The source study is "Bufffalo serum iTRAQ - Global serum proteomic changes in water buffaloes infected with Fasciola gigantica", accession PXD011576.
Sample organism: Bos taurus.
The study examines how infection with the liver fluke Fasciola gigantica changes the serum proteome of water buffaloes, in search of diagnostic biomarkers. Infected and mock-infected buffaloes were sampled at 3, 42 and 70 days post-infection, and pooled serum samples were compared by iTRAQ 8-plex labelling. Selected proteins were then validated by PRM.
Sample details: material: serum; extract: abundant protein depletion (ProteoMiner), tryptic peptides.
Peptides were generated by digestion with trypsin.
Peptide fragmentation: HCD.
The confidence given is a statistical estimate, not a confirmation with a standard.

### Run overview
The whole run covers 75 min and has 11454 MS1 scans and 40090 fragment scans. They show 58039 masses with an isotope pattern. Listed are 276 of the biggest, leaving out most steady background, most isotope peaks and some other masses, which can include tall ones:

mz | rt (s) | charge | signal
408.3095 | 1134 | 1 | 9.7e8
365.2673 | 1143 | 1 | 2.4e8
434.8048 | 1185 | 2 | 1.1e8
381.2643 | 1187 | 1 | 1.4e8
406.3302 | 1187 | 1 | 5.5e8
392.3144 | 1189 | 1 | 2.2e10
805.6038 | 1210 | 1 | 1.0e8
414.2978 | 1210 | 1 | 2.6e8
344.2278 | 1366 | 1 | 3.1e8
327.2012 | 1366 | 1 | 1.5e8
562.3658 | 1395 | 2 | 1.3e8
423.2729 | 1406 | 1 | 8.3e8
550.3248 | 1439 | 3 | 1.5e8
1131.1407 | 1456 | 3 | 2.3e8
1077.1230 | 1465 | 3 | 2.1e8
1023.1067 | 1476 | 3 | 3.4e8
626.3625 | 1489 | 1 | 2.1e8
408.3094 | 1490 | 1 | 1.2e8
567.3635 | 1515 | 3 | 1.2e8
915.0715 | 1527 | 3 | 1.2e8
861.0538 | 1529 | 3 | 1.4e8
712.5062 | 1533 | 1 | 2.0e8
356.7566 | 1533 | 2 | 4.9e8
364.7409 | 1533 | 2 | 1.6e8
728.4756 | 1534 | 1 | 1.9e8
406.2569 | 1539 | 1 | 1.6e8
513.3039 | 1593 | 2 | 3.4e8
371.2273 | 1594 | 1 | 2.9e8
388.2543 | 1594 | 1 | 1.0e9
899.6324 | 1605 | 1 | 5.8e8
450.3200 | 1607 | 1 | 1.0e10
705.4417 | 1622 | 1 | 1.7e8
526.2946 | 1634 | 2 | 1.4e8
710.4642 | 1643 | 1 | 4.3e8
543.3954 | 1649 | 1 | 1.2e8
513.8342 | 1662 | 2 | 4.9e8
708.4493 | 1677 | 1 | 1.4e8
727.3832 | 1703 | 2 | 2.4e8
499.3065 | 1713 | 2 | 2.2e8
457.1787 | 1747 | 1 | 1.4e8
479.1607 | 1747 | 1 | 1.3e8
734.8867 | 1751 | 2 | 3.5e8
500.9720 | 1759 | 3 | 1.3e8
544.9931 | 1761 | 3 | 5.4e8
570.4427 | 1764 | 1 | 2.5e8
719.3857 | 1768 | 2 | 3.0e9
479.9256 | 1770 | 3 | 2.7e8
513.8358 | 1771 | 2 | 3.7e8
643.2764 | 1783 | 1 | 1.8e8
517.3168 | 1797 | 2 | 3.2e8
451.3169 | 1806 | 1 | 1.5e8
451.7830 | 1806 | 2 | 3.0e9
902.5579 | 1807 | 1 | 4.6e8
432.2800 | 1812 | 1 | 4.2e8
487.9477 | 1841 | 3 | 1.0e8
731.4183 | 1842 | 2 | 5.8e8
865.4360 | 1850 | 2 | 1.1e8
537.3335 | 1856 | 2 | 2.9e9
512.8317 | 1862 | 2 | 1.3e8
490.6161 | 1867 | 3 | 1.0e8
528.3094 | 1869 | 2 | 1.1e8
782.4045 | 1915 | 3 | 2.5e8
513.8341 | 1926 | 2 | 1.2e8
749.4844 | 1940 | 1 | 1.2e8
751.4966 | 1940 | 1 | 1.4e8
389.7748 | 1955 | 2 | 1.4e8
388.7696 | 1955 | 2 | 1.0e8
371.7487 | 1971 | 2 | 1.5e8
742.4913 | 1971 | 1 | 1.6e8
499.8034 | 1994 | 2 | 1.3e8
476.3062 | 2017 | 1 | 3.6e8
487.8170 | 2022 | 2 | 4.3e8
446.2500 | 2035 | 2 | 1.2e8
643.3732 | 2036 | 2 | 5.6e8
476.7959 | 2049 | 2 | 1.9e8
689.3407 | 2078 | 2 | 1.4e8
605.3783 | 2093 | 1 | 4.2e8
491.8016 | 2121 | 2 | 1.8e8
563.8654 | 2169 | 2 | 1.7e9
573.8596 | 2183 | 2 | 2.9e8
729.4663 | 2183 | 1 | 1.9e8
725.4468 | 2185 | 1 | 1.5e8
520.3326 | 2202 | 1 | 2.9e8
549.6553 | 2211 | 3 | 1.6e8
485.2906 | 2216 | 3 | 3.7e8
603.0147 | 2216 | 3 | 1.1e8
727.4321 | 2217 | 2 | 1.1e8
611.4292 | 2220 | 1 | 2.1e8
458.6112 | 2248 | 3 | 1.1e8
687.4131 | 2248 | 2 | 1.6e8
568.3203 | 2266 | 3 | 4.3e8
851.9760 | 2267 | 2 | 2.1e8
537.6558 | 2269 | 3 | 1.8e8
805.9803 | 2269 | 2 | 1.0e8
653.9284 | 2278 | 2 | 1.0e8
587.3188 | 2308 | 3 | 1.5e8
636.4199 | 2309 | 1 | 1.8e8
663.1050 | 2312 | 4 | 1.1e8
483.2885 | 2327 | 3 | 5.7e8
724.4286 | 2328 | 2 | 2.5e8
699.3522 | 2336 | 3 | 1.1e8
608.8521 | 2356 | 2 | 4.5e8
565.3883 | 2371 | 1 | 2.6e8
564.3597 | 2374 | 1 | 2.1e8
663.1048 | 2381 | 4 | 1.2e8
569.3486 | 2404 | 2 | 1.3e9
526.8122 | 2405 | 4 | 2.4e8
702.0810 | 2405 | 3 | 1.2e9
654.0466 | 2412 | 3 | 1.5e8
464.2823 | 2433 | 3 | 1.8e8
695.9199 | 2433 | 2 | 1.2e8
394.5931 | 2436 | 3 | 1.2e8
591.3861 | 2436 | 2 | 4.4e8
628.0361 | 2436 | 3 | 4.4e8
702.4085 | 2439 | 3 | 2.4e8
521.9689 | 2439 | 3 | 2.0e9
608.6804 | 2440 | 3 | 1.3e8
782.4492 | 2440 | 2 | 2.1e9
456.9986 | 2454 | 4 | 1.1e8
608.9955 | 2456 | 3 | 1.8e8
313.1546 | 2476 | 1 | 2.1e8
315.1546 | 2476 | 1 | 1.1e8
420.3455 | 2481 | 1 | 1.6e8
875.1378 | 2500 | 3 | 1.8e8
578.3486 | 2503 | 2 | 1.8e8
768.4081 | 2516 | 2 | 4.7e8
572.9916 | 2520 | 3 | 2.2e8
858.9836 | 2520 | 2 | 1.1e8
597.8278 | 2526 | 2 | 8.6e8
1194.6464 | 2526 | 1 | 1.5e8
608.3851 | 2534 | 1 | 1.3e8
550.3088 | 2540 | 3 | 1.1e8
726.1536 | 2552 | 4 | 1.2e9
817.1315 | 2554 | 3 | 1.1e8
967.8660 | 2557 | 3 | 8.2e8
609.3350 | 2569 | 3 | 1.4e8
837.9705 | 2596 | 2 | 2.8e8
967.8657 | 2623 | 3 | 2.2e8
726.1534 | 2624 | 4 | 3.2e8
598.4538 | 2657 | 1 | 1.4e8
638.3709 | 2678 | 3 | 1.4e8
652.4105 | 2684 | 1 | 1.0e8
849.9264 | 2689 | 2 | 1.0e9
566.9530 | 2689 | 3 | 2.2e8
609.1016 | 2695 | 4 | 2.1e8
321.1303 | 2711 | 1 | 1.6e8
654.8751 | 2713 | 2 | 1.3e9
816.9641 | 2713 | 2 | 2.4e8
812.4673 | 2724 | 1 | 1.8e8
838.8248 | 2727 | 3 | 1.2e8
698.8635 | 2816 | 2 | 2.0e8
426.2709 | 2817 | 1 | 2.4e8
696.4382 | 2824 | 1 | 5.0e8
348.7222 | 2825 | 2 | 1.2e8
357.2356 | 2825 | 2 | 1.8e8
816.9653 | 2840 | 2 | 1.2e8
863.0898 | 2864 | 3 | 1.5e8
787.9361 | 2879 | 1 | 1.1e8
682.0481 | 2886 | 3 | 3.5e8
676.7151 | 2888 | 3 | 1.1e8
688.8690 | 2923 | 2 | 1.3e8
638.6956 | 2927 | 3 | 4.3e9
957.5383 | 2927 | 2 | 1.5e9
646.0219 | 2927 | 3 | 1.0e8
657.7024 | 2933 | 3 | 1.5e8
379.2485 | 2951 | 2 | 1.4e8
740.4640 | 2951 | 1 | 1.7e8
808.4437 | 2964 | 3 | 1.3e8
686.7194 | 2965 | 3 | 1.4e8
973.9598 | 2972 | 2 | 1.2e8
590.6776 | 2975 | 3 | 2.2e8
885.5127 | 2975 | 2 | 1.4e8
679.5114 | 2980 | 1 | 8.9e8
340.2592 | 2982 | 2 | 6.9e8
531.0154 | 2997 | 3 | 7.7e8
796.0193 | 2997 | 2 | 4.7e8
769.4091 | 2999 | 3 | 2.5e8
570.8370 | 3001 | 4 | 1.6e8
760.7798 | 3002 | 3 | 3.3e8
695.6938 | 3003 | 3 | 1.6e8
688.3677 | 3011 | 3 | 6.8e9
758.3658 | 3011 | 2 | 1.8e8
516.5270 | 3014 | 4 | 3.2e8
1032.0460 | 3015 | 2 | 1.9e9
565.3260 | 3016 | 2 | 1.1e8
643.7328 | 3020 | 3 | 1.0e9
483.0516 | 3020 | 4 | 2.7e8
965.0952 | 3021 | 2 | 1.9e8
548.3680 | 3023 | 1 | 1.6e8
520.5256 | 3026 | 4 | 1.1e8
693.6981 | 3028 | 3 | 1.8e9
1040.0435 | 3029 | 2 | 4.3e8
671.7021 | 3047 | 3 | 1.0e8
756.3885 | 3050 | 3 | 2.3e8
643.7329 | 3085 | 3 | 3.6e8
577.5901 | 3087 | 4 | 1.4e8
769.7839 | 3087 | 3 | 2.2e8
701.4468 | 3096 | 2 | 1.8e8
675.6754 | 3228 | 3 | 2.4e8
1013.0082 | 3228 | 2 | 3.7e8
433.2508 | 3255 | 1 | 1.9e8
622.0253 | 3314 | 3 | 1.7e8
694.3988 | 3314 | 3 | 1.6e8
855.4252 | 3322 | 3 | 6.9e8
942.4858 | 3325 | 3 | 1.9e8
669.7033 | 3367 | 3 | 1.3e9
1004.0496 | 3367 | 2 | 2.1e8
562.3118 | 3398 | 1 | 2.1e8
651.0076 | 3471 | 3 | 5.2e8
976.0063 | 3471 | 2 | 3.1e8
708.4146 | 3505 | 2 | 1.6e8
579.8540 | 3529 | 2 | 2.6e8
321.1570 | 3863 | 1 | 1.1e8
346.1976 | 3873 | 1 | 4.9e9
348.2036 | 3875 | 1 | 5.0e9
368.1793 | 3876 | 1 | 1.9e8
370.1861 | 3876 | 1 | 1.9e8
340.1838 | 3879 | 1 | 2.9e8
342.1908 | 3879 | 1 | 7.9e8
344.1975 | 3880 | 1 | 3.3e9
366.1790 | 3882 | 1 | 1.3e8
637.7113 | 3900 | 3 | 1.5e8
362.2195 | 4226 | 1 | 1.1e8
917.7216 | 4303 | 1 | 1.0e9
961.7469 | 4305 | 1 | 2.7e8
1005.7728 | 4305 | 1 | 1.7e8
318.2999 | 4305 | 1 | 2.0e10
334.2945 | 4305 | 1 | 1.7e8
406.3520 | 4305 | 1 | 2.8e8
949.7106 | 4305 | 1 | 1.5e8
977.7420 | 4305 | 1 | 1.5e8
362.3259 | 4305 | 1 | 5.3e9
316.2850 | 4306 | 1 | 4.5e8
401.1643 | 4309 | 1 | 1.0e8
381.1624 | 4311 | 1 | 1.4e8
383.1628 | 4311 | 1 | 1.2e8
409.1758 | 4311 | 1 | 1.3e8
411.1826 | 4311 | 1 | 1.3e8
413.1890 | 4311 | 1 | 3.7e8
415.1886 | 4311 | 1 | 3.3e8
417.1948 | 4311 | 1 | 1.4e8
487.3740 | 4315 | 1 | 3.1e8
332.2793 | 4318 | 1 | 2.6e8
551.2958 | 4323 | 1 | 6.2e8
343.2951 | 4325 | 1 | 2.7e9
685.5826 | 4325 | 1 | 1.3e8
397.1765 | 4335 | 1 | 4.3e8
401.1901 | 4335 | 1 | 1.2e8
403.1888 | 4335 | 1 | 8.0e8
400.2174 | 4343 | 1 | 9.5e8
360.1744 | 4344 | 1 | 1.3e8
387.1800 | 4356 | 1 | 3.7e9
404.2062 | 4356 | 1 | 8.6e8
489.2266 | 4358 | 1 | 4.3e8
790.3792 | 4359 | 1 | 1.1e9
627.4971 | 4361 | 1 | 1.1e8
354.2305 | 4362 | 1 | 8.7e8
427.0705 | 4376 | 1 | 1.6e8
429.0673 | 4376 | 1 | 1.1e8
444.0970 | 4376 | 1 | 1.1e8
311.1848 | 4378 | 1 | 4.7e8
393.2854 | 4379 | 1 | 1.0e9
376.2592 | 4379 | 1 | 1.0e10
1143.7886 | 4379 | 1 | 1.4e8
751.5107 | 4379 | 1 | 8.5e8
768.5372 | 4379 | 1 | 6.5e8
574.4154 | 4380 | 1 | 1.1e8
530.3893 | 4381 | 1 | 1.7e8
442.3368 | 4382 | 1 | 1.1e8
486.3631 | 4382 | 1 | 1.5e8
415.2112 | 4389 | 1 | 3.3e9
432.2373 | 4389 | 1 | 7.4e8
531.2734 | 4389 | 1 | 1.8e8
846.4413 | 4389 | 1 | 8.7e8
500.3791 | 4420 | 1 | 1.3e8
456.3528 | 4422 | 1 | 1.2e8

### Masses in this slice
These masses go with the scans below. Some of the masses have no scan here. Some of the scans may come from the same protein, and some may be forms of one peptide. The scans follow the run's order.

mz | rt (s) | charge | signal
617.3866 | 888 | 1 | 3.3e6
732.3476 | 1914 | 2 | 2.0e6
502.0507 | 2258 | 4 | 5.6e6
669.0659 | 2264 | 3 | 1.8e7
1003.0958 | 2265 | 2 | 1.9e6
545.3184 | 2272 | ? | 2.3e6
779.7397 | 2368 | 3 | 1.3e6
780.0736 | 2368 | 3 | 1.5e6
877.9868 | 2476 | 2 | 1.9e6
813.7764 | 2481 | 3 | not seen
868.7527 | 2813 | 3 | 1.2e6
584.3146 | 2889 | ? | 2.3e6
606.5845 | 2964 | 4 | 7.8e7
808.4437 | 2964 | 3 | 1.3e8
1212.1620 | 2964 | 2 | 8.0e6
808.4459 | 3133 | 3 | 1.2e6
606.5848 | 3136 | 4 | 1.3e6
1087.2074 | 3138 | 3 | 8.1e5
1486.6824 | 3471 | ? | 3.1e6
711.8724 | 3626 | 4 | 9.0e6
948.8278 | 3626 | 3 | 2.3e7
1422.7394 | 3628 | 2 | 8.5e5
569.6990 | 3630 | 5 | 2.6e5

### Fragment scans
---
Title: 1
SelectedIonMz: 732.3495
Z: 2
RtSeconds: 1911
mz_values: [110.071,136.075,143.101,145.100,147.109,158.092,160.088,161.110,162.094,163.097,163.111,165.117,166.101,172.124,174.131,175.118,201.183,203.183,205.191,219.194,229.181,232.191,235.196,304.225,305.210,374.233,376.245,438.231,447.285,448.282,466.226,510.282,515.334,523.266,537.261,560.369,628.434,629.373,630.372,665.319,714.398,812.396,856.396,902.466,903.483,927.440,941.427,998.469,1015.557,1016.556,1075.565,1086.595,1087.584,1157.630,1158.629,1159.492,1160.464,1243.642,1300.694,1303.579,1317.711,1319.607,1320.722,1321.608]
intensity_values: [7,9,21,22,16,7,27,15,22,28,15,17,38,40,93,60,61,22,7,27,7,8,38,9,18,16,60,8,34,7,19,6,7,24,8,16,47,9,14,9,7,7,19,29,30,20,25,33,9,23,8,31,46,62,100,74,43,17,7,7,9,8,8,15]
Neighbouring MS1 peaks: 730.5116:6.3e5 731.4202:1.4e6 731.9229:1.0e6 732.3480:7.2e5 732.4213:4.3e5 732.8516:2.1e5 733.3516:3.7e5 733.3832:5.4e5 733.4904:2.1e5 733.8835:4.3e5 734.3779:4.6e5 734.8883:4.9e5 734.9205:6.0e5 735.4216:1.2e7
Plausible peptides:
* [+304.2054]-C[+58.0055]AAGFEYGQR: probable, 90%
Labelled peaks: 175.118 (y1+); 523.266 (y4+); 856.396 (y7+); 927.440 (y8+); 998.469 (y9+); 466.226 (b1+); 537.261 (b2+); 665.319 (b4+); 812.396 (b5+); 941.427 (b6+); 158.092 (y1-NH3+); 438.231 (a1+); 136.075 (imm(Y)); 305.210 (cleaved tag)
Probably mixed in: (+304.21)-AAISGENAGLVR (2+, m/z 731.42): 447.285 (b2+); 560.369 (b3+); 629.373 (y6+); 902.466 (y9+); 1015.557 (y10+); 1075.565 (b9+); 1086.595 (y11+)

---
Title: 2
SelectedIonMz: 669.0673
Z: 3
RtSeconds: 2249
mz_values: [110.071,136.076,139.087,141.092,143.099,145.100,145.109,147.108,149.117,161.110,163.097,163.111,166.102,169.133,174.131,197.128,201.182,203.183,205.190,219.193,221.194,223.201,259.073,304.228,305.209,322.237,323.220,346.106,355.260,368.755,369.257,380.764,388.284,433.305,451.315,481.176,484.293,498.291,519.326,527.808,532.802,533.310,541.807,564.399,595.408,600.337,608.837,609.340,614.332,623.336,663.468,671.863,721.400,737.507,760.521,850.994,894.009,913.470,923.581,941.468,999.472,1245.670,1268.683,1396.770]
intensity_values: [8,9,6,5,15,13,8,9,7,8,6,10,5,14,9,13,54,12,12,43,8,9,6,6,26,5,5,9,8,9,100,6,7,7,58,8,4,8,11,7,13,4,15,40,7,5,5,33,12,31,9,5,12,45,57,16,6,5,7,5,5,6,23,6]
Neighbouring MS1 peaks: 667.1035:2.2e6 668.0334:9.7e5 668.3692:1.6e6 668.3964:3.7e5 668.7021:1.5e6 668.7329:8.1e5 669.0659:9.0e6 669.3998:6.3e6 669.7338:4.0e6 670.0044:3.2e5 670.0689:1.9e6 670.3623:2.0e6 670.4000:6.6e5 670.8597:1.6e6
Plausible peptides:
* [+304.2054]-K[+304.2054]PC[+58.0055]SYPVIK[+304.2054]: probable, 90%
Labelled peaks: 451.315 (y1+); 564.399 (y2+); 663.468 (y3+); 760.521 (y4+); 380.764 (y4++); 923.581 (y5+); 1268.683 (y8+); 737.507 (b1+); 369.257 (b1++); 498.291 (b3++); 541.807 (b4++); 1245.670 (b5+); 623.336 (b5++); 671.863 (b6++); 721.400 (b7++); 433.305 (y1-H2O+); 532.802 (b4-H2O++); 614.332 (b5-H2O++); 169.133 (internal PV-CO); 197.128 (internal PV); 259.073 (internal PC[+58.0055]); 346.106 (internal PC[+58.0055]S); 136.076 (imm(Y)); 305.209 (cleaved tag)

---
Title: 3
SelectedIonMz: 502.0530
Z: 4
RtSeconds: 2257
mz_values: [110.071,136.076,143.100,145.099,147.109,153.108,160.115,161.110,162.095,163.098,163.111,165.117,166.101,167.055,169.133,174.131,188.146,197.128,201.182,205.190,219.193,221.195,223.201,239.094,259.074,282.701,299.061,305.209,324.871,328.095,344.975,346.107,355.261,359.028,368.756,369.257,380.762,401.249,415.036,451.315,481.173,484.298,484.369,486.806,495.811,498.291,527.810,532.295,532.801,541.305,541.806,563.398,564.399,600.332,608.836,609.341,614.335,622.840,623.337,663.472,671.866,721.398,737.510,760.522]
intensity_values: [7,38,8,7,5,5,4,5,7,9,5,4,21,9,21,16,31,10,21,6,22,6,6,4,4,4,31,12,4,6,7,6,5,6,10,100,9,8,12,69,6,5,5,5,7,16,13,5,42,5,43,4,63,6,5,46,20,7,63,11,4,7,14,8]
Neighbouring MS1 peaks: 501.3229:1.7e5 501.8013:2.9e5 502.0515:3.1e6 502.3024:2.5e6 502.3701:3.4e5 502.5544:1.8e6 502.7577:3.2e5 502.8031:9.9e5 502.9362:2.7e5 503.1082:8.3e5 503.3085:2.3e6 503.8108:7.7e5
The same neutral mass as scan 2, at another charge and at about the same time. Shared peaks include scan 2's b5++, b6++, b7++, y1+, y2+, y3+, y4+ and y4++.
Plausible peptides:
* [+304.2054]-K[+304.2054]PC[+58.0055]SYPVIK[+304.2054]: probable, 90%
Labelled peaks: 451.315 (y1+); 564.399 (y2+); 282.701 (y2++); 663.472 (y3+); 760.522 (y4+); 380.762 (y4++); 737.510 (b1+); 369.257 (b1++); 498.291 (b3++); 541.806 (b4++); 623.337 (b5++); 671.866 (b6++); 721.398 (b7++); 532.801 (b4-H2O++); 614.335 (b5-H2O++); 169.133 (internal PV-CO); 197.128 (internal PV); 259.074 (internal PC[+58.0055]); 328.095 (internal PC[+58.0055]S-H2O); 346.107 (internal PC[+58.0055]S); 136.076 (imm(Y)); 305.209 (cleaved tag)

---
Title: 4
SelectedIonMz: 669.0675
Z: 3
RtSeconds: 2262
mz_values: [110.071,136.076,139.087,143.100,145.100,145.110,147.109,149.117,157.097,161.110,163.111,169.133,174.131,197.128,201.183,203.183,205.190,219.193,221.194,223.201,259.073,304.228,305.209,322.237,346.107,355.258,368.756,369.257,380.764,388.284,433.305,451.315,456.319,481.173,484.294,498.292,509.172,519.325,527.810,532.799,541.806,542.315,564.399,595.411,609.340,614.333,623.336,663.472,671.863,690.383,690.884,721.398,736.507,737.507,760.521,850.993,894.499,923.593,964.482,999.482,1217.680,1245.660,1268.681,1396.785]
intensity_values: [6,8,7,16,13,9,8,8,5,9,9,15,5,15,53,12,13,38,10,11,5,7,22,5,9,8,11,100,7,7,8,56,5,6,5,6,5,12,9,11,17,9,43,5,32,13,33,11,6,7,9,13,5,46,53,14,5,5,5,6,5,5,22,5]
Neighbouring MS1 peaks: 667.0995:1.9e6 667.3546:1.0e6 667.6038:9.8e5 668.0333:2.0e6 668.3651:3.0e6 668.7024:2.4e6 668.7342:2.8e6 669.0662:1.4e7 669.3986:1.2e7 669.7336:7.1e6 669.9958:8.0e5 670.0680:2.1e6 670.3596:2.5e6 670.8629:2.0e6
Same precursor as scan 2 and at about the same time. Recurring here: scan 2's b7++, y1+, y2+, y3+, y4+, y4++, y5+ and y8+.
Plausible peptides:
* [+304.2054]-K[+304.2054]PC[+58.0055]SYPVIK[+304.2054]: probable, 90%
Labelled peaks: 451.315 (y1+); 564.399 (y2+); 663.472 (y3+); 760.521 (y4+); 380.764 (y4++); 923.593 (y5+); 1268.681 (y8+); 737.507 (b1+); 369.257 (b1++); 498.292 (b3++); 541.806 (b4++); 1245.660 (b5+); 623.336 (b5++); 671.863 (b6++); 721.398 (b7++); 433.305 (y1-H2O+); 532.799 (b4-H2O++); 614.333 (b5-H2O++); 1217.680 (a5+); 169.133 (internal PV-CO); 197.128 (internal PV); 259.073 (internal PC[+58.0055]); 346.107 (internal PC[+58.0055]S); 136.076 (imm(Y)); 305.209 (cleaved tag)

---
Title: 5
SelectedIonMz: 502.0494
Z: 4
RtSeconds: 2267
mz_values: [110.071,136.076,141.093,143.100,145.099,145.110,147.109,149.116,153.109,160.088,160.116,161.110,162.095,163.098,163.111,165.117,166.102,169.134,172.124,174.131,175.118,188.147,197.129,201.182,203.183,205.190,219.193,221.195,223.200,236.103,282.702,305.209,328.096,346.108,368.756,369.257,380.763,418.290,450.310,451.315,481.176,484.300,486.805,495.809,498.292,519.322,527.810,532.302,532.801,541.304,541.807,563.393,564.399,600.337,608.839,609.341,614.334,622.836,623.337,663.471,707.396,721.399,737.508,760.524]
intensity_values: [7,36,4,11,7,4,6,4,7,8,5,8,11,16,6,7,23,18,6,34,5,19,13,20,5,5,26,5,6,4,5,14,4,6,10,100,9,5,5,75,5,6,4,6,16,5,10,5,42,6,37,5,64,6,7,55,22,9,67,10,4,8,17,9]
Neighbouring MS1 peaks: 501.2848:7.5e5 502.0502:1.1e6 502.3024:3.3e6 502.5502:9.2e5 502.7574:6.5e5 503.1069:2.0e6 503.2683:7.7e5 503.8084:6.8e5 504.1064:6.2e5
The same neutral mass as scan 2, at another charge and at about the same time. Shared peaks include that scan's b4++, b5++, b7++, y1+, y2+, y3+, y4+ and y4++.
Plausible peptides:
* [+304.2054]-K[+304.2054]PC[+58.0055]SYPVIK[+304.2054]: probable, 90%
Labelled peaks: 451.315 (y1+); 564.399 (y2+); 282.702 (y2++); 663.471 (y3+); 760.524 (y4+); 380.763 (y4++); 737.508 (b1+); 369.257 (b1++); 498.292 (b3++); 541.807 (b4++); 623.337 (b5++); 721.399 (b7++); 532.801 (b4-H2O++); 614.334 (b5-H2O++); 169.134 (internal PV-CO); 197.129 (internal PV); 136.076 (imm(Y)); 305.209 (cleaved tag)

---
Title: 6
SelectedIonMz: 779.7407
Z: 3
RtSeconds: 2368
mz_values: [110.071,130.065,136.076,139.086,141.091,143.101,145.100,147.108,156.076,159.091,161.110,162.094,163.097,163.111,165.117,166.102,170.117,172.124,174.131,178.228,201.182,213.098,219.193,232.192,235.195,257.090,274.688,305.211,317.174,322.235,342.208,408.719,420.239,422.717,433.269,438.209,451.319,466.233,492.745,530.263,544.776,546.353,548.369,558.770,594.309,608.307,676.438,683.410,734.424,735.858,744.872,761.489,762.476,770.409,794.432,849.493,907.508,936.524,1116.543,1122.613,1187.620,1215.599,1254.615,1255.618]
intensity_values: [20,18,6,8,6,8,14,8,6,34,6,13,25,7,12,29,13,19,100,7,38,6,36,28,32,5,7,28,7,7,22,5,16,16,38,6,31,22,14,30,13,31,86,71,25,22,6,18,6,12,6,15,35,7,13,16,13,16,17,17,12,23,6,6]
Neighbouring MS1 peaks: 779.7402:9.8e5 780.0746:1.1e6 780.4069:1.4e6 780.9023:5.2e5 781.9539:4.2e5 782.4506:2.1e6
Plausible peptides:
* [+304.2054]-QIHC[+58.0055]SAGGVWSAETPK[+304.2054]: probable, 90%
Labelled peaks: 451.319 (y1+); 548.369 (y2+); 274.688 (y2++); 849.493 (y5+); 936.524 (y6+); 1122.613 (y7+); 433.269 (b1+); 546.353 (b2+); 683.410 (b3+); 342.208 (b3++); 422.717 (b4++); 466.233 (b5++); 530.263 (b7++); 1116.543 (b8+); 558.770 (b8++); 1215.599 (b9+); 608.307 (b9++); 744.872 (b11++); 492.745 (b6-H2O++); 735.858 (b11-H2O++); 110.071 (imm(H)); 159.091 (imm(W)); 305.211 (cleaved tag)

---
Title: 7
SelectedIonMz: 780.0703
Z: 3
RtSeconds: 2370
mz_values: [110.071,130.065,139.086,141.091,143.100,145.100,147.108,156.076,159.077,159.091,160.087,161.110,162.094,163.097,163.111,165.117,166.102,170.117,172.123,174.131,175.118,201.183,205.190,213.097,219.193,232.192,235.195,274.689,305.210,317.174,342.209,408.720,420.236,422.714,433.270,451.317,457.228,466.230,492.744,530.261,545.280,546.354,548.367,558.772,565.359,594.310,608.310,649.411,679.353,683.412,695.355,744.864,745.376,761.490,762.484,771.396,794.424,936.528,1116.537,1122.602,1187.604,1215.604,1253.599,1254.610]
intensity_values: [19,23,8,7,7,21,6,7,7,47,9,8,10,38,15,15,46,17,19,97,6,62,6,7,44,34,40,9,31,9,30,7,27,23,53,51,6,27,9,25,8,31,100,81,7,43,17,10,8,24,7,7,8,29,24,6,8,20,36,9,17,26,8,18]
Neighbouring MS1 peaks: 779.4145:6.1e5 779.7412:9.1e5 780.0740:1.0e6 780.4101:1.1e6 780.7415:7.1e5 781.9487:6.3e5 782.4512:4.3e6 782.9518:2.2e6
Plausible peptides:
* [+304.2054]-QIHC[+58.0055]SAGGVWSAETPK[+304.2054] at M+1: probable, 90%
Labelled peaks: 451.317 (y1+); 548.367 (y2+); 274.689 (y2++); 649.411 (y3+); 936.528 (y6+); 1122.602 (y7+); 433.270 (b1+); 546.354 (b2+); 683.412 (b3+); 342.209 (b3++); 422.714 (b4++); 466.230 (b5++); 530.261 (b7++); 1116.537 (b8+); 558.772 (b8++); 1215.604 (b9+); 608.310 (b9++); 744.864 (b11++); 457.228 (b5-H2O++); 492.744 (b6-H2O++); 1187.604 (a9+); 159.077 (internal SA); 110.071 (imm(H)); 159.091 (imm(W)); 305.210 (cleaved tag)

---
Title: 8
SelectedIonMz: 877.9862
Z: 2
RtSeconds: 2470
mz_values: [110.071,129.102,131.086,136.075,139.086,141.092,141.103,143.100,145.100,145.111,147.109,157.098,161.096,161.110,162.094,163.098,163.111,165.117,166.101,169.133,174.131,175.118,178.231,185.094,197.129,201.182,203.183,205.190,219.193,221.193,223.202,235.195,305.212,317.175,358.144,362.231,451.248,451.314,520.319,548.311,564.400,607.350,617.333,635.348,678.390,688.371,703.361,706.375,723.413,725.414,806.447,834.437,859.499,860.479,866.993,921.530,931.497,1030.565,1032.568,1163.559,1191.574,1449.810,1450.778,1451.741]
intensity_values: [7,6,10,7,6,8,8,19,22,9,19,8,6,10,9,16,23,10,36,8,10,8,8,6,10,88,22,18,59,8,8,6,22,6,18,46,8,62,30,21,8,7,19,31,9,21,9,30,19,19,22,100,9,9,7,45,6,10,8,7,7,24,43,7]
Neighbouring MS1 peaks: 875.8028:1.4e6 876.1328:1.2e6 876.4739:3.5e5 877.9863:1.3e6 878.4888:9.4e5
Plausible peptides:
* [+304.2054]-GWSAQPVC[+58.0055]IK[+304.2054]: probable, 90%
Labelled peaks: 451.314 (y1+); 564.400 (y2+); 725.414 (y3+); 921.530 (y5+); 362.231 (b1+); 548.311 (b2+); 635.348 (b3+); 706.375 (b4+); 834.437 (b5+); 931.497 (b6+); 1030.565 (b7+); 1191.574 (b8+); 1032.568 (y6-NH3+); 617.333 (b3-H2O+); 688.371 (b4-H2O+); 520.319 (a2+); 607.350 (a3+); 806.447 (a5+); 358.144 (internal PVC[+58.0055]); 305.212 (cleaved tag)

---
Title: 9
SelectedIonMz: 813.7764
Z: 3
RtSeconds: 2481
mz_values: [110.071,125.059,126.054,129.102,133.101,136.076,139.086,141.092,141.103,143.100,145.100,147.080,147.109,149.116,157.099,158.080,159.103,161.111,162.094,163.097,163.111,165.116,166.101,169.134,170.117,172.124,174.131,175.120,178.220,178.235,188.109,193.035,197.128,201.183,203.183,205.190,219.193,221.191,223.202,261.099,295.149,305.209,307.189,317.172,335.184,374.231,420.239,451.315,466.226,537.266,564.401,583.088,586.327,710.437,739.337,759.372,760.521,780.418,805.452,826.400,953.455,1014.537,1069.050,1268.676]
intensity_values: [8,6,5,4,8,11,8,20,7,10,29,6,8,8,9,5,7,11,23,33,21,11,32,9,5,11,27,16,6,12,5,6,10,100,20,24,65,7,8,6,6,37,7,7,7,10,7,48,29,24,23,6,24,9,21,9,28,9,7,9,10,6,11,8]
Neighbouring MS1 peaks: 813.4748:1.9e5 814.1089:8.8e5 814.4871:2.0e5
Plausible peptides:
* [+304.2054]-C[+58.0055]AW[+15.9949]K[+304.2054]PC[+58.0055]SYPVIK[+304.2054]: possible, 40%
Labelled peaks: 451.315 (y1+); 564.401 (y2+); 760.521 (y4+); 466.226 (b1+); 537.266 (b2+); 739.337 (b3+); 586.327 (b4++); 1268.676 (b5+); 136.076 (imm(Y)); 305.209 (cleaved tag)

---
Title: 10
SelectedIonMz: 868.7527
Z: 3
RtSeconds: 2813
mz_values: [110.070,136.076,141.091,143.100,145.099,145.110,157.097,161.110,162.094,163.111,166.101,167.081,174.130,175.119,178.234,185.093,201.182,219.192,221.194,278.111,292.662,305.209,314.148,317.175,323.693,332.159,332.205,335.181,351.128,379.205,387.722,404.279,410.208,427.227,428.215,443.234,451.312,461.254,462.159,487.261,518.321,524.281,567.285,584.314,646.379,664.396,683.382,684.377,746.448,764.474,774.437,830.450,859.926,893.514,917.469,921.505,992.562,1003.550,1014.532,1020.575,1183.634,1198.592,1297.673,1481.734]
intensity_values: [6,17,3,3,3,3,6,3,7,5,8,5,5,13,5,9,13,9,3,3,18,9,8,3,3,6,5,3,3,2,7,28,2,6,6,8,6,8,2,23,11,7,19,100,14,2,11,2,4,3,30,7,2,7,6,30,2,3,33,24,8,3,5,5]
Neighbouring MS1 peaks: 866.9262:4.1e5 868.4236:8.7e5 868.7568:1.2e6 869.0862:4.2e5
Plausible peptides:
* [+304.2054]-NQQFVYNC[+58.0055]DHYFVPPSQR: likely, 70%
* [+304.2054]-NQQVFYNC[+58.0055]DHYFVPPSQR: unlikely, 5%
The peaks leave doubt about the order of one residue pair.
Labelled peaks, taking the likeliest candidate: 175.119 (y1+); 487.261 (y4+); 584.314 (y5+); 292.662 (y5++); 683.382 (y6+); 830.450 (y7+); 921.505 (b5+); 567.285 (y5-NH3+); 893.514 (a5+); 410.208 (internal FVY); 110.070 (imm(H)); 136.076 (imm(Y))

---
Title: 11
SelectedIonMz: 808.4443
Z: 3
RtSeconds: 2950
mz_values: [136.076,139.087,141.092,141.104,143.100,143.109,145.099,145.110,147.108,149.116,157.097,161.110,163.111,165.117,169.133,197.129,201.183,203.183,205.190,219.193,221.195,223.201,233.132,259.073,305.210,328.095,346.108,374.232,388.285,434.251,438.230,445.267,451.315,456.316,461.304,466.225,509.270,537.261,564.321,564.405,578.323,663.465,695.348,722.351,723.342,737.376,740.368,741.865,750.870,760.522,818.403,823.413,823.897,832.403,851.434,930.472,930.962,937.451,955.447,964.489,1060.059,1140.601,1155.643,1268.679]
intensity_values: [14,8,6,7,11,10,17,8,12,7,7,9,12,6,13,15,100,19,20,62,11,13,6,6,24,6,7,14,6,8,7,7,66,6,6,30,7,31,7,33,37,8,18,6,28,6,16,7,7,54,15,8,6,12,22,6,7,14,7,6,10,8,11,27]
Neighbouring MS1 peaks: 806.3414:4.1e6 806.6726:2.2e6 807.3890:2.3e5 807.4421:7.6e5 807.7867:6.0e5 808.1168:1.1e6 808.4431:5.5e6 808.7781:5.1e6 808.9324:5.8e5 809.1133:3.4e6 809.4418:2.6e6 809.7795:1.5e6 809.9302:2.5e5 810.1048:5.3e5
Against scan 3, the neutral mass is about 418.13 Da heavier. Shared peaks include scan 3's y1+, y2+, y3+ and y4+. Moved by the same mass, divided by the ion's charge: scan 3's b1+ to 1155.643 (b4+ here), b1++ to 578.323 (b4++ here), b4++ to 750.870 (b7++ here), b5++ to 832.403 (b8++ here), b7++ to 930.472 (b10++ here).
Plausible peptides:
* [+304.2054]-C[+58.0055]AWK[+304.2054]PC[+58.0055]SYPVIK[+304.2054]: probable, 90%
Labelled peaks: 451.315 (y1+); 564.405 (y2+); 663.465 (y3+); 760.522 (y4+); 1268.679 (y8+); 466.225 (b1+); 537.261 (b2+); 723.342 (b3+); 1155.643 (b4+); 578.323 (b4++); 750.870 (b7++); 832.403 (b8++); 930.472 (b10++); 741.865 (b7-H2O++); 823.897 (b8-NH3++); 438.230 (a1+); 509.270 (a2+); 695.348 (a3+); 169.133 (internal PV-CO); 197.129 (internal PV); 259.073 (internal PC[+58.0055]); 328.095 (internal PC[+58.0055]S-H2O); 346.108 (internal PC[+58.0055]S); 136.076 (imm(Y)); 305.210 (cleaved tag)

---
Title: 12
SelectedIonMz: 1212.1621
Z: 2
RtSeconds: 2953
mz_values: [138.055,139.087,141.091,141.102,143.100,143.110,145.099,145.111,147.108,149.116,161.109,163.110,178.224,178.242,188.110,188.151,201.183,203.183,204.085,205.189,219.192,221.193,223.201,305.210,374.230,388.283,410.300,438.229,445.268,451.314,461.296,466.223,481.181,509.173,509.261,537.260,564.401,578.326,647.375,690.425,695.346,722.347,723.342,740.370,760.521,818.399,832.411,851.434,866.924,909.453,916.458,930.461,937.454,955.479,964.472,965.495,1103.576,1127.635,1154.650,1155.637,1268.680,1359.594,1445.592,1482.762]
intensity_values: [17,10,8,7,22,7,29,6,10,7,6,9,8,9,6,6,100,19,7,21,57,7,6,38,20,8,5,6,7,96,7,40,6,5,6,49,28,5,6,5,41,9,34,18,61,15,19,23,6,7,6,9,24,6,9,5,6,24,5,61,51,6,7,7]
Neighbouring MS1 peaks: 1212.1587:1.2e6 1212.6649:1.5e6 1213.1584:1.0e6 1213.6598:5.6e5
Same neutral mass as scan 11, in a different charge state and at about the same time. The peaks in common include scan 11's b3+, b4+, b8++, b10++, y1+, y2+, y4+ and y8+.
Plausible peptides:
* [+304.2054]-C[+58.0055]AWK[+304.2054]PC[+58.0055]SYPVIK[+304.2054]: probable, 90%
Labelled peaks: 451.314 (y1+); 564.401 (y2+); 760.521 (y4+); 1268.680 (y8+); 466.223 (b1+); 537.260 (b2+); 723.342 (b3+); 1155.637 (b4+); 832.411 (b8++); 930.461 (b10++); 438.229 (a1+); 509.261 (a2+); 695.346 (a3+); 690.425 (internal AWK[+304.2054]); 305.210 (cleaved tag)

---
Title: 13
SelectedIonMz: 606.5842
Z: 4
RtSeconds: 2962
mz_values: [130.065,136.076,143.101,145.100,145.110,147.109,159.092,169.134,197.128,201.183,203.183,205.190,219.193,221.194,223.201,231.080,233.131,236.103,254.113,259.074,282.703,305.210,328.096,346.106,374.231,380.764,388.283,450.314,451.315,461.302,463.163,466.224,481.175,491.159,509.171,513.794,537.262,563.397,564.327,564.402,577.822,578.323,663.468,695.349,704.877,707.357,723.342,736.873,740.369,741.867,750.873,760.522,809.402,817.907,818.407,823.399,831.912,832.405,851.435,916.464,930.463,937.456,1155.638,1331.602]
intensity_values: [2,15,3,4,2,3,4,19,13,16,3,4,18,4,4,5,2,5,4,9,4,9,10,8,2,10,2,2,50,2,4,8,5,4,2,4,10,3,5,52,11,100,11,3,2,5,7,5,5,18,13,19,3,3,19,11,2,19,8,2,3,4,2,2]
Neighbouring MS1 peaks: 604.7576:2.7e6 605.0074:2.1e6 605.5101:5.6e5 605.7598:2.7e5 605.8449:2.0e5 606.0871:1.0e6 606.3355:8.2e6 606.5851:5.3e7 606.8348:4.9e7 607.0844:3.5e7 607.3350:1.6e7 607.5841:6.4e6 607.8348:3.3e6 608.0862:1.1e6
Same neutral mass as scan 12, in a different charge state and at about the same time. Recurring here: scan 12's b2+, b3+, b4+, b8++, b10++, y1+, y2+ and y4+.
Plausible peptides:
* [+304.2054]-C[+58.0055]AWK[+304.2054]PC[+58.0055]SYPVIK[+304.2054]: probable, 90%
Labelled peaks: 451.315 (y1+); 564.402 (y2+); 282.703 (y2++); 663.468 (y3+); 760.522 (y4+); 380.764 (y4++); 466.224 (b1+); 537.262 (b2+); 723.342 (b3+); 1155.638 (b4+); 578.323 (b4++); 707.357 (b6++); 750.873 (b7++); 832.405 (b8++); 930.463 (b10++); 741.867 (b7-H2O++); 823.399 (b8-H2O++); 695.349 (a3+); 169.134 (internal PV-CO); 197.128 (internal PV); 231.080 (internal PC[+58.0055]-CO); 259.074 (internal PC[+58.0055]); 328.096 (internal PC[+58.0055]S-H2O); 346.106 (internal PC[+58.0055]S); 509.171 (internal PC[+58.0055]SY); 136.076 (imm(Y)); 159.092 (imm(W)); 305.210 (cleaved tag)

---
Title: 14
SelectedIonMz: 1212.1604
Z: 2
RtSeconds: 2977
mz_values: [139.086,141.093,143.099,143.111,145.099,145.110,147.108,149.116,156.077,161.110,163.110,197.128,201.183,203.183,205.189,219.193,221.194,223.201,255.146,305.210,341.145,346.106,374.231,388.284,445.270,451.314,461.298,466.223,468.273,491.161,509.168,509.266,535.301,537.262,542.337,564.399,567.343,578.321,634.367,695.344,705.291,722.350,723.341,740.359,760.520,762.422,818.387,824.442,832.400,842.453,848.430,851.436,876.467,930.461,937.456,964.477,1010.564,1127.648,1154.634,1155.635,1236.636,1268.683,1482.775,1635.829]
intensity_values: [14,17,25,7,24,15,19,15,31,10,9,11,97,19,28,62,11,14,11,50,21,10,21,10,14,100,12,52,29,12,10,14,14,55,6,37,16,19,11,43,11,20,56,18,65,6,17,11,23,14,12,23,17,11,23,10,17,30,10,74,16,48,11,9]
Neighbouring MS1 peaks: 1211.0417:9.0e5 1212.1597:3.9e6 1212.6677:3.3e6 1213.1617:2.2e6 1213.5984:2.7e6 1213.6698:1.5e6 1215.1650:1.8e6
Same neutral mass as scan 13, in a different charge state and at about the same time. Shared peaks include scan 13's b2+, b3+, b4+, b8++, b10++, y1+, y2+ and y4+.
Plausible peptides:
* [+304.2054]-C[+58.0055]AWK[+304.2054]PC[+58.0055]SYPVIK[+304.2054]: probable, 90%
Labelled peaks: 451.314 (y1+); 564.399 (y2+); 760.520 (y4+); 1268.683 (y8+); 466.223 (b1+); 537.262 (b2+); 723.341 (b3+); 1155.635 (b4+); 832.400 (b8++); 930.461 (b10++); 509.266 (a2+); 695.344 (a3+); 1127.648 (a4+); 346.106 (internal PC[+58.0055]S); 509.168 (internal PC[+58.0055]SY); 705.291 (internal PC[+58.0055]SYPV); 305.210 (cleaved tag)

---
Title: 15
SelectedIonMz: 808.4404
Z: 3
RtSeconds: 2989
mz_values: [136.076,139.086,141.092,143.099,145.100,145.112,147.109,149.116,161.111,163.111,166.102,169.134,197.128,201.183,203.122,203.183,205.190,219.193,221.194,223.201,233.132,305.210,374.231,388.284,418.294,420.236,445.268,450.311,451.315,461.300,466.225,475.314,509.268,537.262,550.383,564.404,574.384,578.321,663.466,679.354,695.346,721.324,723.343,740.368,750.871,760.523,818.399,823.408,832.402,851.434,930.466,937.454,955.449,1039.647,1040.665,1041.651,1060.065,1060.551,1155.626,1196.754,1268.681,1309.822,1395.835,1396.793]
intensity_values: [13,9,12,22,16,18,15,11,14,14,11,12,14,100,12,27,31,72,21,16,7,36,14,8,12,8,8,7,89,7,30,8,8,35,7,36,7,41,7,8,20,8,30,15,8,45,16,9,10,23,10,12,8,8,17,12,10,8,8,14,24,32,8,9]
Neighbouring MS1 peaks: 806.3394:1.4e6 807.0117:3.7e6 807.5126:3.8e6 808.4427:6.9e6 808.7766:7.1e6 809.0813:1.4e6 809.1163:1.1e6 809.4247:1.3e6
Same neutral mass as scan 14, at another charge and at about the same time. Shared peaks include scan 14's b3+, b4+, b8++, b10++, y1+, y2+, y4+ and y8+.
Plausible peptides:
* [+304.2054]-C[+58.0055]AWK[+304.2054]PC[+58.0055]SYPVIK[+304.2054]: probable, 90%
Labelled peaks: 451.315 (y1+); 564.404 (y2+); 663.466 (y3+); 760.523 (y4+); 1268.681 (y8+); 466.225 (b1+); 537.262 (b2+); 723.343 (b3+); 1155.626 (b4+); 578.321 (b4++); 750.871 (b7++); 832.402 (b8++); 930.466 (b10++); 509.268 (a2+); 695.346 (a3+); 136.076 (imm(Y)); 305.210 (cleaved tag)

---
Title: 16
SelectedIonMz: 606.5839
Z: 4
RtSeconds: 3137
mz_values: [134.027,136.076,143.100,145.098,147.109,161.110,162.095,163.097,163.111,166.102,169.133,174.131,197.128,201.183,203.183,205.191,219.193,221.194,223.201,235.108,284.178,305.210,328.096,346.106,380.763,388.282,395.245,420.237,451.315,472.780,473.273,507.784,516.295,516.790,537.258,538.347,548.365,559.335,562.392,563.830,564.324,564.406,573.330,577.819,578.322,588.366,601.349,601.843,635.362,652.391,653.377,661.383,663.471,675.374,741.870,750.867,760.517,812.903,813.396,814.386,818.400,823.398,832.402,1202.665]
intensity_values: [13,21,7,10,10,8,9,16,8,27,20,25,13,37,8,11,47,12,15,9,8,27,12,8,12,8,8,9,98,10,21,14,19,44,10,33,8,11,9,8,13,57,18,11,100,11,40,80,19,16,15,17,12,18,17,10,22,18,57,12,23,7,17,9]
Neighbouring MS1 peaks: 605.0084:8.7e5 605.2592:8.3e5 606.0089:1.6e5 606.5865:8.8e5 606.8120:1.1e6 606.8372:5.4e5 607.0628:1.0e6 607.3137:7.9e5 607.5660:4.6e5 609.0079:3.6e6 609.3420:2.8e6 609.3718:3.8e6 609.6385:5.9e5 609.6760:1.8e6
The same neutral mass as scan 14, in a different charge state, but 3 min later. Shared peaks include scan 14's b2+, b8++, y1+, y2+ and y4+.
Plausible peptides:
* [+304.2054]-C[+58.0055]AWK[+304.2054]PC[+58.0055]SYPVIK[+304.2054]: probable, 90%
Labelled peaks: 451.315 (y1+); 564.406 (y2+); 663.471 (y3+); 760.517 (y4+); 380.763 (y4++); 653.377 (y11+++); 537.258 (b2+); 578.322 (b4++); 750.867 (b7++); 832.402 (b8++); 741.870 (b7-H2O++); 823.398 (b8-H2O++); 328.096 (internal PC[+58.0055]S-H2O); 346.106 (internal PC[+58.0055]S); 473.273 (internal YPVI); 136.076 (imm(Y)); 305.210 (cleaved tag)

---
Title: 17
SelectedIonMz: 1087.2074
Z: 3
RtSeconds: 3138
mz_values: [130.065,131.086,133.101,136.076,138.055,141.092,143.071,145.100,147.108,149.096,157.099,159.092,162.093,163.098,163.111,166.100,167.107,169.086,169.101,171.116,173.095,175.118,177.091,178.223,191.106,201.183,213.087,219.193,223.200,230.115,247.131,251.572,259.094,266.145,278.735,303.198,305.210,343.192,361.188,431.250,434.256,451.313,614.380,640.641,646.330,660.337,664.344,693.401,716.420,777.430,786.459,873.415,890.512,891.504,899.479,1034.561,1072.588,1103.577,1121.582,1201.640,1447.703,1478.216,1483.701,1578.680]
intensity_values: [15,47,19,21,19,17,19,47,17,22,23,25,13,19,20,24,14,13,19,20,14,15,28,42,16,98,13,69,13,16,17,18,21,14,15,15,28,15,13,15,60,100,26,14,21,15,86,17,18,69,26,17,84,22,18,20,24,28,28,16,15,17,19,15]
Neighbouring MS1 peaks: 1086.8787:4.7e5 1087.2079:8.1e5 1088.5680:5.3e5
Plausible peptides:
* (+304.21)-ETEILSGSWTEQTYQEGTQATYK(+304.21) at M+1: likely, 65%
* (+304.21)-ETEILSGSWTEQ(+0.98)TYQEGTQATYK(+304.21): unlikely, 15%
* (+304.21)-ETEILSGSWTEQTYQ(+0.98)EGTQATYK(+304.21): unlikely, 15%
Either deamidation, or the instrument picked a heavier isotope.
Labelled peaks, taking the likeliest candidate: 451.313 (y1+); 614.380 (y2+); 786.459 (y4+); 1072.588 (y7+); 1201.640 (y8+); 434.256 (b1+); 664.344 (b3+); 777.430 (b4+); 890.512 (b5+); 1034.561 (b7+); 1121.582 (b8+); 646.330 (b3-H2O+); 1103.577 (b8-H2O+); 136.076 (imm(Y)); 159.092 (imm(W)); 305.210 (cleaved tag)

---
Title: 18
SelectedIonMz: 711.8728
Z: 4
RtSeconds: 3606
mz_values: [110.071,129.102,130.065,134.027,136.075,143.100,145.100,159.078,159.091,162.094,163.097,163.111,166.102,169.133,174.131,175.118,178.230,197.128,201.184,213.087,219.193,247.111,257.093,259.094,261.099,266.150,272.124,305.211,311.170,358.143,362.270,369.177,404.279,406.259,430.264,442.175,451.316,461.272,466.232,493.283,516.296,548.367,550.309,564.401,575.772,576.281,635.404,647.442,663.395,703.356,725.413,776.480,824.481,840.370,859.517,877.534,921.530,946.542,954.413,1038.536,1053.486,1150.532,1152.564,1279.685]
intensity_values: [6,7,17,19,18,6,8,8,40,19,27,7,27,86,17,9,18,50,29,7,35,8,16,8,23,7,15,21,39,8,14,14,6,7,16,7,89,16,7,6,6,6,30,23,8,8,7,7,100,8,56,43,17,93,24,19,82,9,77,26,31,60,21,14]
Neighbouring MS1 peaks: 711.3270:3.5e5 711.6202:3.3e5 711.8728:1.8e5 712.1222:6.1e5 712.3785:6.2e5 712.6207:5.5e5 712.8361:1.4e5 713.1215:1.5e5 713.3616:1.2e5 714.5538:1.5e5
Compared with scan 8, the neutral mass is about 1089.50 Da heavier. Shared peaks include scan 8's y1+, y2+, y3+ and y5+.
Plausible peptides:
* [+304.2054]-TSGLITC[+58.0055]LQN[+0.9840]GWSAQPVC[+58.0055]IK[+304.2054]: likely, 75%
* [+304.2054]-TSGLITC[+58.0055]LQNGWSAQPVC[+58.0055]IK[+304.2054] at M+1: unlikely, 10%
Either deamidation, or the instrument picked a heavier isotope.
Labelled peaks, taking the likeliest candidate: 451.316 (y1+); 564.401 (y2+); 725.413 (y3+); 824.481 (y4+); 921.530 (y5+); 461.272 (y5++); 406.259 (b1+); 493.283 (b2+); 550.309 (b3+); 663.395 (b4+); 776.480 (b5+); 877.534 (b6+); 1038.536 (b7+); 1279.685 (b9+); 859.517 (b6-H2O+); 635.404 (a4+); 358.143 (internal PVC[+58.0055]); 159.091 (imm(W)); 305.211 (cleaved tag)

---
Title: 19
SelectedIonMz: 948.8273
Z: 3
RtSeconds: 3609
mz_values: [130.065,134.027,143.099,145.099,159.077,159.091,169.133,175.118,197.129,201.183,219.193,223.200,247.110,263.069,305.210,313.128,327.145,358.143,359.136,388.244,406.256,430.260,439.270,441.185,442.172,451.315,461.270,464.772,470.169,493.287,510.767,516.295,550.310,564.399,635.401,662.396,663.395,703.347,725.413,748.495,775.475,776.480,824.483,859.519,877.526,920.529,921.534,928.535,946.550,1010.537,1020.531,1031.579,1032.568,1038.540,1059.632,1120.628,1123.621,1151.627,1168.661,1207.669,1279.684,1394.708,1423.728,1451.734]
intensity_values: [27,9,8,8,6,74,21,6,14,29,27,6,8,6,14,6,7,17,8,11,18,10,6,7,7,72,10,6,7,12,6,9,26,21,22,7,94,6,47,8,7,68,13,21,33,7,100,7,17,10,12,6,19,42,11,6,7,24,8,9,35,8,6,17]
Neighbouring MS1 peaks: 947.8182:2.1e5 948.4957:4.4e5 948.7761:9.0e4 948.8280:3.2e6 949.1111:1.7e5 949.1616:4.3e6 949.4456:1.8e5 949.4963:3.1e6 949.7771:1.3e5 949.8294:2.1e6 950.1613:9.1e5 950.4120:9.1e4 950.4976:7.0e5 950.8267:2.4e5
Relative to scan 8, the neutral mass is about 1089.50 Da heavier. Shared peaks include scan 8's y1+, y2+, y3+ and y5+. Shifted by that mass: that scan's b1+ to 1451.734 (b11+ here).
Plausible peptides:
* [+304.2054]-TSGLITC[+58.0055]LQN[+0.9840]GWSAQPVC[+58.0055]IK[+304.2054]: probable, 90%
Labelled peaks: 451.315 (y1+); 564.399 (y2+); 725.413 (y3+); 824.483 (y4+); 921.534 (y5+); 461.270 (y5++); 1120.628 (y7+); 1207.669 (y8+); 406.256 (b1+); 493.287 (b2+); 550.310 (b3+); 663.395 (b4+); 776.480 (b5+); 877.526 (b6+); 1038.540 (b7+); 1151.627 (b8+); 1279.684 (b9+); 1394.708 (b10+); 1451.734 (b11+); 1032.568 (y6-NH3+); 859.519 (b6-H2O+); 1020.531 (b7-H2O+); 635.401 (a4+); 1123.621 (a8+); 1423.728 (a11+); 159.077 (internal SA); 169.133 (internal PV-CO); 197.129 (internal PV); 263.069 (internal TC[+58.0055]); 358.143 (internal PVC[+58.0055]); 359.136 (internal N[+0.9840]GW); 159.091 (imm(W)); 305.210 (cleaved tag)

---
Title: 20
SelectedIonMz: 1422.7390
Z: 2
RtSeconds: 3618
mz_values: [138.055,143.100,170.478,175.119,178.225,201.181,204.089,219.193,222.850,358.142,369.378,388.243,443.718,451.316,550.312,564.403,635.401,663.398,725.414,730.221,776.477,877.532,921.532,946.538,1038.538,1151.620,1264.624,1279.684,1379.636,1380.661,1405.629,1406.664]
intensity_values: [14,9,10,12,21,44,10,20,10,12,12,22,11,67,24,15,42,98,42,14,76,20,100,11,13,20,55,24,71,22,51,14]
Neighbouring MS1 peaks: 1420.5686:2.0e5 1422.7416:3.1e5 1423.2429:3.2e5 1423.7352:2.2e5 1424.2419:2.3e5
The same neutral mass as scan 19, in a different charge state and at about the same time. Shared peaks include scan 19's b6+, b7+, b8+, b9+, y1+, y2+, y3+ and y5+.
Plausible peptides:
* [+304.2054]-TSGLITC[+58.0055]LQN[+0.9840]GWSAQPVC[+58.0055]IK[+304.2054]: possible, 60%
* [+304.2054]-TSGLITC[+58.0055]LQNGWSAQPVC[+58.0055]IK[+304.2054] at M+1: unlikely, 20%
* [+304.2054]-TSGLITC[+58.0055]LQNGWSAQ[+0.9840]PVC[+58.0055]IK[+304.2054]: unlikely, 10%
Either deamidation, or the instrument picked a heavier isotope.
Labelled peaks, taking the likeliest candidate: 451.316 (y1+); 564.403 (y2+); 725.414 (y3+); 921.532 (y5+); 550.312 (b3+); 663.398 (b4+); 776.477 (b5+); 877.532 (b6+); 1038.538 (b7+); 1151.620 (b8+); 1279.684 (b9+); 635.401 (a4+); 358.142 (internal PVC[+58.0055])

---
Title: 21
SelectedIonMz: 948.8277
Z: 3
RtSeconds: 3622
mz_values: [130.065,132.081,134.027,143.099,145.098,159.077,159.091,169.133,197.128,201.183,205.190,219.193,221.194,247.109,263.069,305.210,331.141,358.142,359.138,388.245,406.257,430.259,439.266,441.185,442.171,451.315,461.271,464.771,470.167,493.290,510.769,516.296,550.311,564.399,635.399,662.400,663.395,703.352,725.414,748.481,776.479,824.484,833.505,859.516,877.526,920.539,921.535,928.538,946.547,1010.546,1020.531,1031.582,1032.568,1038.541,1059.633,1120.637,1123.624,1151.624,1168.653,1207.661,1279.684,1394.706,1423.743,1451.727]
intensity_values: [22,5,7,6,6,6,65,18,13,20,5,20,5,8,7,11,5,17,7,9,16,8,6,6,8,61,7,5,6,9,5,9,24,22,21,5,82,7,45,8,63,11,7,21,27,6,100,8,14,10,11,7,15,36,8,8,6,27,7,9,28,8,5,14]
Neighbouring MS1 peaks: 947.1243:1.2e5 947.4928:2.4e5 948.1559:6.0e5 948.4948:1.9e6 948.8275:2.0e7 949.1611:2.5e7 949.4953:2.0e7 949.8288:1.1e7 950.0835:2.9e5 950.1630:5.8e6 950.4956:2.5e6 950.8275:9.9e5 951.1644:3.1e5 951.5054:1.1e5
Same precursor as scan 19 and at about the same time. Shared peaks include scan 19's y1+, y2+, y3+, y4+, y5+, y5++, y7+ and y8+.
Plausible peptides:
* [+304.2054]-TSGLITC[+58.0055]LQN[+0.9840]GWSAQPVC[+58.0055]IK[+304.2054]: probable, 90%
Labelled peaks: 451.315 (y1+); 564.399 (y2+); 725.414 (y3+); 824.484 (y4+); 921.535 (y5+); 461.271 (y5++); 1120.637 (y7+); 1207.661 (y8+); 406.257 (b1+); 493.290 (b2+); 550.311 (b3+); 663.395 (b4+); 776.479 (b5+); 877.526 (b6+); 1038.541 (b7+); 1151.624 (b8+); 1279.684 (b9+); 1394.706 (b10+); 1451.727 (b11+); 1032.568 (y6-NH3+); 859.516 (b6-H2O+); 1020.531 (b7-H2O+); 635.399 (a4+); 748.481 (a5+); 1010.546 (a7+); 1123.624 (a8+); 1423.743 (a11+); 159.077 (internal SA); 169.133 (internal PV-CO); 197.128 (internal PV); 263.069 (internal TC[+58.0055]); 331.141 (internal GWS); 358.142 (internal PVC[+58.0055]); 159.091 (imm(W)); 305.210 (cleaved tag)

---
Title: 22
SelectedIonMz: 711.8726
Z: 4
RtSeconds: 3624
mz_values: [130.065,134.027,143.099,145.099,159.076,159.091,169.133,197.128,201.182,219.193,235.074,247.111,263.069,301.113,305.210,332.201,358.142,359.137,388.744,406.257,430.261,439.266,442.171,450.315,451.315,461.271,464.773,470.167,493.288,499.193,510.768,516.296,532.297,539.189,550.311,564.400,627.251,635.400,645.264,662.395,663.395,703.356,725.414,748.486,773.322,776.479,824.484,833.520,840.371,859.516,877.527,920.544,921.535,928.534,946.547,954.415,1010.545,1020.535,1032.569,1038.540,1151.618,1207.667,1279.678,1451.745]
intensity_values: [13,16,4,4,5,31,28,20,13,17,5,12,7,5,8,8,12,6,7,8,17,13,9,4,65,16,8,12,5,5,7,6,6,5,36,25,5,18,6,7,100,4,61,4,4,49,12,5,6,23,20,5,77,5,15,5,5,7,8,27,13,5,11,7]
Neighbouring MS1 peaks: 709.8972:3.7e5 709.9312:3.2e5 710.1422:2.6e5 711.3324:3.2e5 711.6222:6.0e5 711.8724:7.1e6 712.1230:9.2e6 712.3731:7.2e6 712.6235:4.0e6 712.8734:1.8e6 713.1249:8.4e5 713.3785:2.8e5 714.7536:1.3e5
The same neutral mass as scan 21, at another charge and at about the same time. Shared peaks include that scan's b11+, y1+, y2+, y3+, y4+, y5+, y5++ and y8+.
Plausible peptides:
* [+304.2054]-TSGLITC[+58.0055]LQN[+0.9840]GWSAQPVC[+58.0055]IK[+304.2054]: probable, 85%
Labelled peaks: 451.315 (y1+); 564.400 (y2+); 725.414 (y3+); 824.484 (y4+); 921.535 (y5+); 461.271 (y5++); 1207.667 (y8+); 406.257 (b1+); 493.288 (b2+); 550.311 (b3+); 663.395 (b4+); 776.479 (b5+); 877.527 (b6+); 1038.540 (b7+); 1151.618 (b8+); 1279.678 (b9+); 1451.745 (b11+); 1032.569 (y6-NH3+); 532.297 (b3-H2O+); 859.516 (b6-H2O+); 1020.535 (b7-H2O+); 635.400 (a4+); 748.486 (a5+); 1010.545 (a7+); 159.076 (internal SA); 169.133 (internal PV-CO); 197.128 (internal PV); 235.074 (internal TC[+58.0055]-CO); 263.069 (internal TC[+58.0055]); 301.113 (internal QN[+0.9840]G); 358.142 (internal PVC[+58.0055]); 159.091 (imm(W)); 305.210 (cleaved tag)

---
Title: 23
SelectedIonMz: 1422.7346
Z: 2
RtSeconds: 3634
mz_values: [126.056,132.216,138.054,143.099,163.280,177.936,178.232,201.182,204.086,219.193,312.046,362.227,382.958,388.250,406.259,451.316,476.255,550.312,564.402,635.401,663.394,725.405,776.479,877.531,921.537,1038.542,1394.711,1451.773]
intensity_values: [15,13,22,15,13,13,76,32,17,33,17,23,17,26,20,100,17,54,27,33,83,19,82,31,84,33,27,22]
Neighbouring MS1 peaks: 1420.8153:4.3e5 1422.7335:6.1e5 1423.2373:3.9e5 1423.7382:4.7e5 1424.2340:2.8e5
The same neutral mass as scan 19, in a different charge state and at about the same time. Shared peaks include that scan's b4+, b5+, b6+, b7+, b10+, y1+, y2+ and y5+.
Plausible peptides:
* [+304.2054]-TSGLITC[+58.0055]LQN[+0.9840]GWSAQPVC[+58.0055]IK[+304.2054]: probable, 85%
Labelled peaks: 451.316 (y1+); 564.402 (y2+); 921.537 (y5+); 406.259 (b1+); 550.312 (b3+); 663.394 (b4+); 776.479 (b5+); 877.531 (b6+); 1038.542 (b7+); 1394.711 (b10+); 635.401 (a4+)

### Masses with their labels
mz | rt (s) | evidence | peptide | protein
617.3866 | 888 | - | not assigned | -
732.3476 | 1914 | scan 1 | [+304.2054]-C[+58.0055]AAGFEYGQR | CFH
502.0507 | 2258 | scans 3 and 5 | [+304.2054]-K[+304.2054]PC[+58.0055]SYPVIK[+304.2054] | CFH
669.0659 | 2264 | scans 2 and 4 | [+304.2054]-K[+304.2054]PC[+58.0055]SYPVIK[+304.2054] | CFH
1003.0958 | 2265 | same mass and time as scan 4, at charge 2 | [+304.2054]-K[+304.2054]PC[+58.0055]SYPVIK[+304.2054] | CFH
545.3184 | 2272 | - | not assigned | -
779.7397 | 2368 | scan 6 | [+304.2054]-QIHC[+58.0055]SAGGVWSAETPK[+304.2054] | CFH
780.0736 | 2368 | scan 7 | [+304.2054]-QIHC[+58.0055]SAGGVWSAETPK[+304.2054] at M+1 | CFH
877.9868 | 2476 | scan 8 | [+304.2054]-GWSAQPVC[+58.0055]IK[+304.2054] | CFH
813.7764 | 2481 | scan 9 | [+304.2054]-C[+58.0055]AW[+15.9949]K[+304.2054]PC[+58.0055]SYPVIK[+304.2054] (only a guess) | CFH, if the peptide is right
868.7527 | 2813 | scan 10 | [+304.2054]-NQQFVYNC[+58.0055]DHYFVPPSQR (uncertain) | a variant or close relative of CFH, if the peptide is right
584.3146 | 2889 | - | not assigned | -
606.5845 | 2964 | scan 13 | [+304.2054]-C[+58.0055]AWK[+304.2054]PC[+58.0055]SYPVIK[+304.2054] | CFH
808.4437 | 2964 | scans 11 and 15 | [+304.2054]-C[+58.0055]AWK[+304.2054]PC[+58.0055]SYPVIK[+304.2054] | CFH
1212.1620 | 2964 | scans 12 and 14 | [+304.2054]-C[+58.0055]AWK[+304.2054]PC[+58.0055]SYPVIK[+304.2054] | CFH
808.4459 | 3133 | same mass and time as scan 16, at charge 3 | [+304.2054]-C[+58.0055]AWK[+304.2054]PC[+58.0055]SYPVIK[+304.2054] | CFH
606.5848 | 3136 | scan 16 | [+304.2054]-C[+58.0055]AWK[+304.2054]PC[+58.0055]SYPVIK[+304.2054] | CFH
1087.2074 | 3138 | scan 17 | (+304.21)-ETEILSGSWTEQTYQEGTQATYK(+304.21) at M+1 (uncertain) | CFH
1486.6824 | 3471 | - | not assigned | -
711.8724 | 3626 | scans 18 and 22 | [+304.2054]-TSGLITC[+58.0055]LQN[+0.9840]GWSAQPVC[+58.0055]IK[+304.2054] | a variant or close relative of CFH
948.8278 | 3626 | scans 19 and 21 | [+304.2054]-TSGLITC[+58.0055]LQN[+0.9840]GWSAQPVC[+58.0055]IK[+304.2054] | a variant or close relative of CFH
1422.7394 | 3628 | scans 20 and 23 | [+304.2054]-TSGLITC[+58.0055]LQN[+0.9840]GWSAQPVC[+58.0055]IK[+304.2054] | a variant or close relative of CFH
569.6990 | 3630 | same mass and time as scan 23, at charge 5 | [+304.2054]-TSGLITC[+58.0055]LQN[+0.9840]GWSAQPVC[+58.0055]IK[+304.2054] | a variant or close relative of CFH

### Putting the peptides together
- Scans 1, 2, 3, 4, 5, 6, 7, 8, 11, 12, 13, 14, 15, 16, 17, 18, 19, 20, 21, 22 and 23: 7 peptides of Complement factor H (CFH, Q28085, Bos taurus) or of its close relatives. Scans 9 and 10 may belong here too.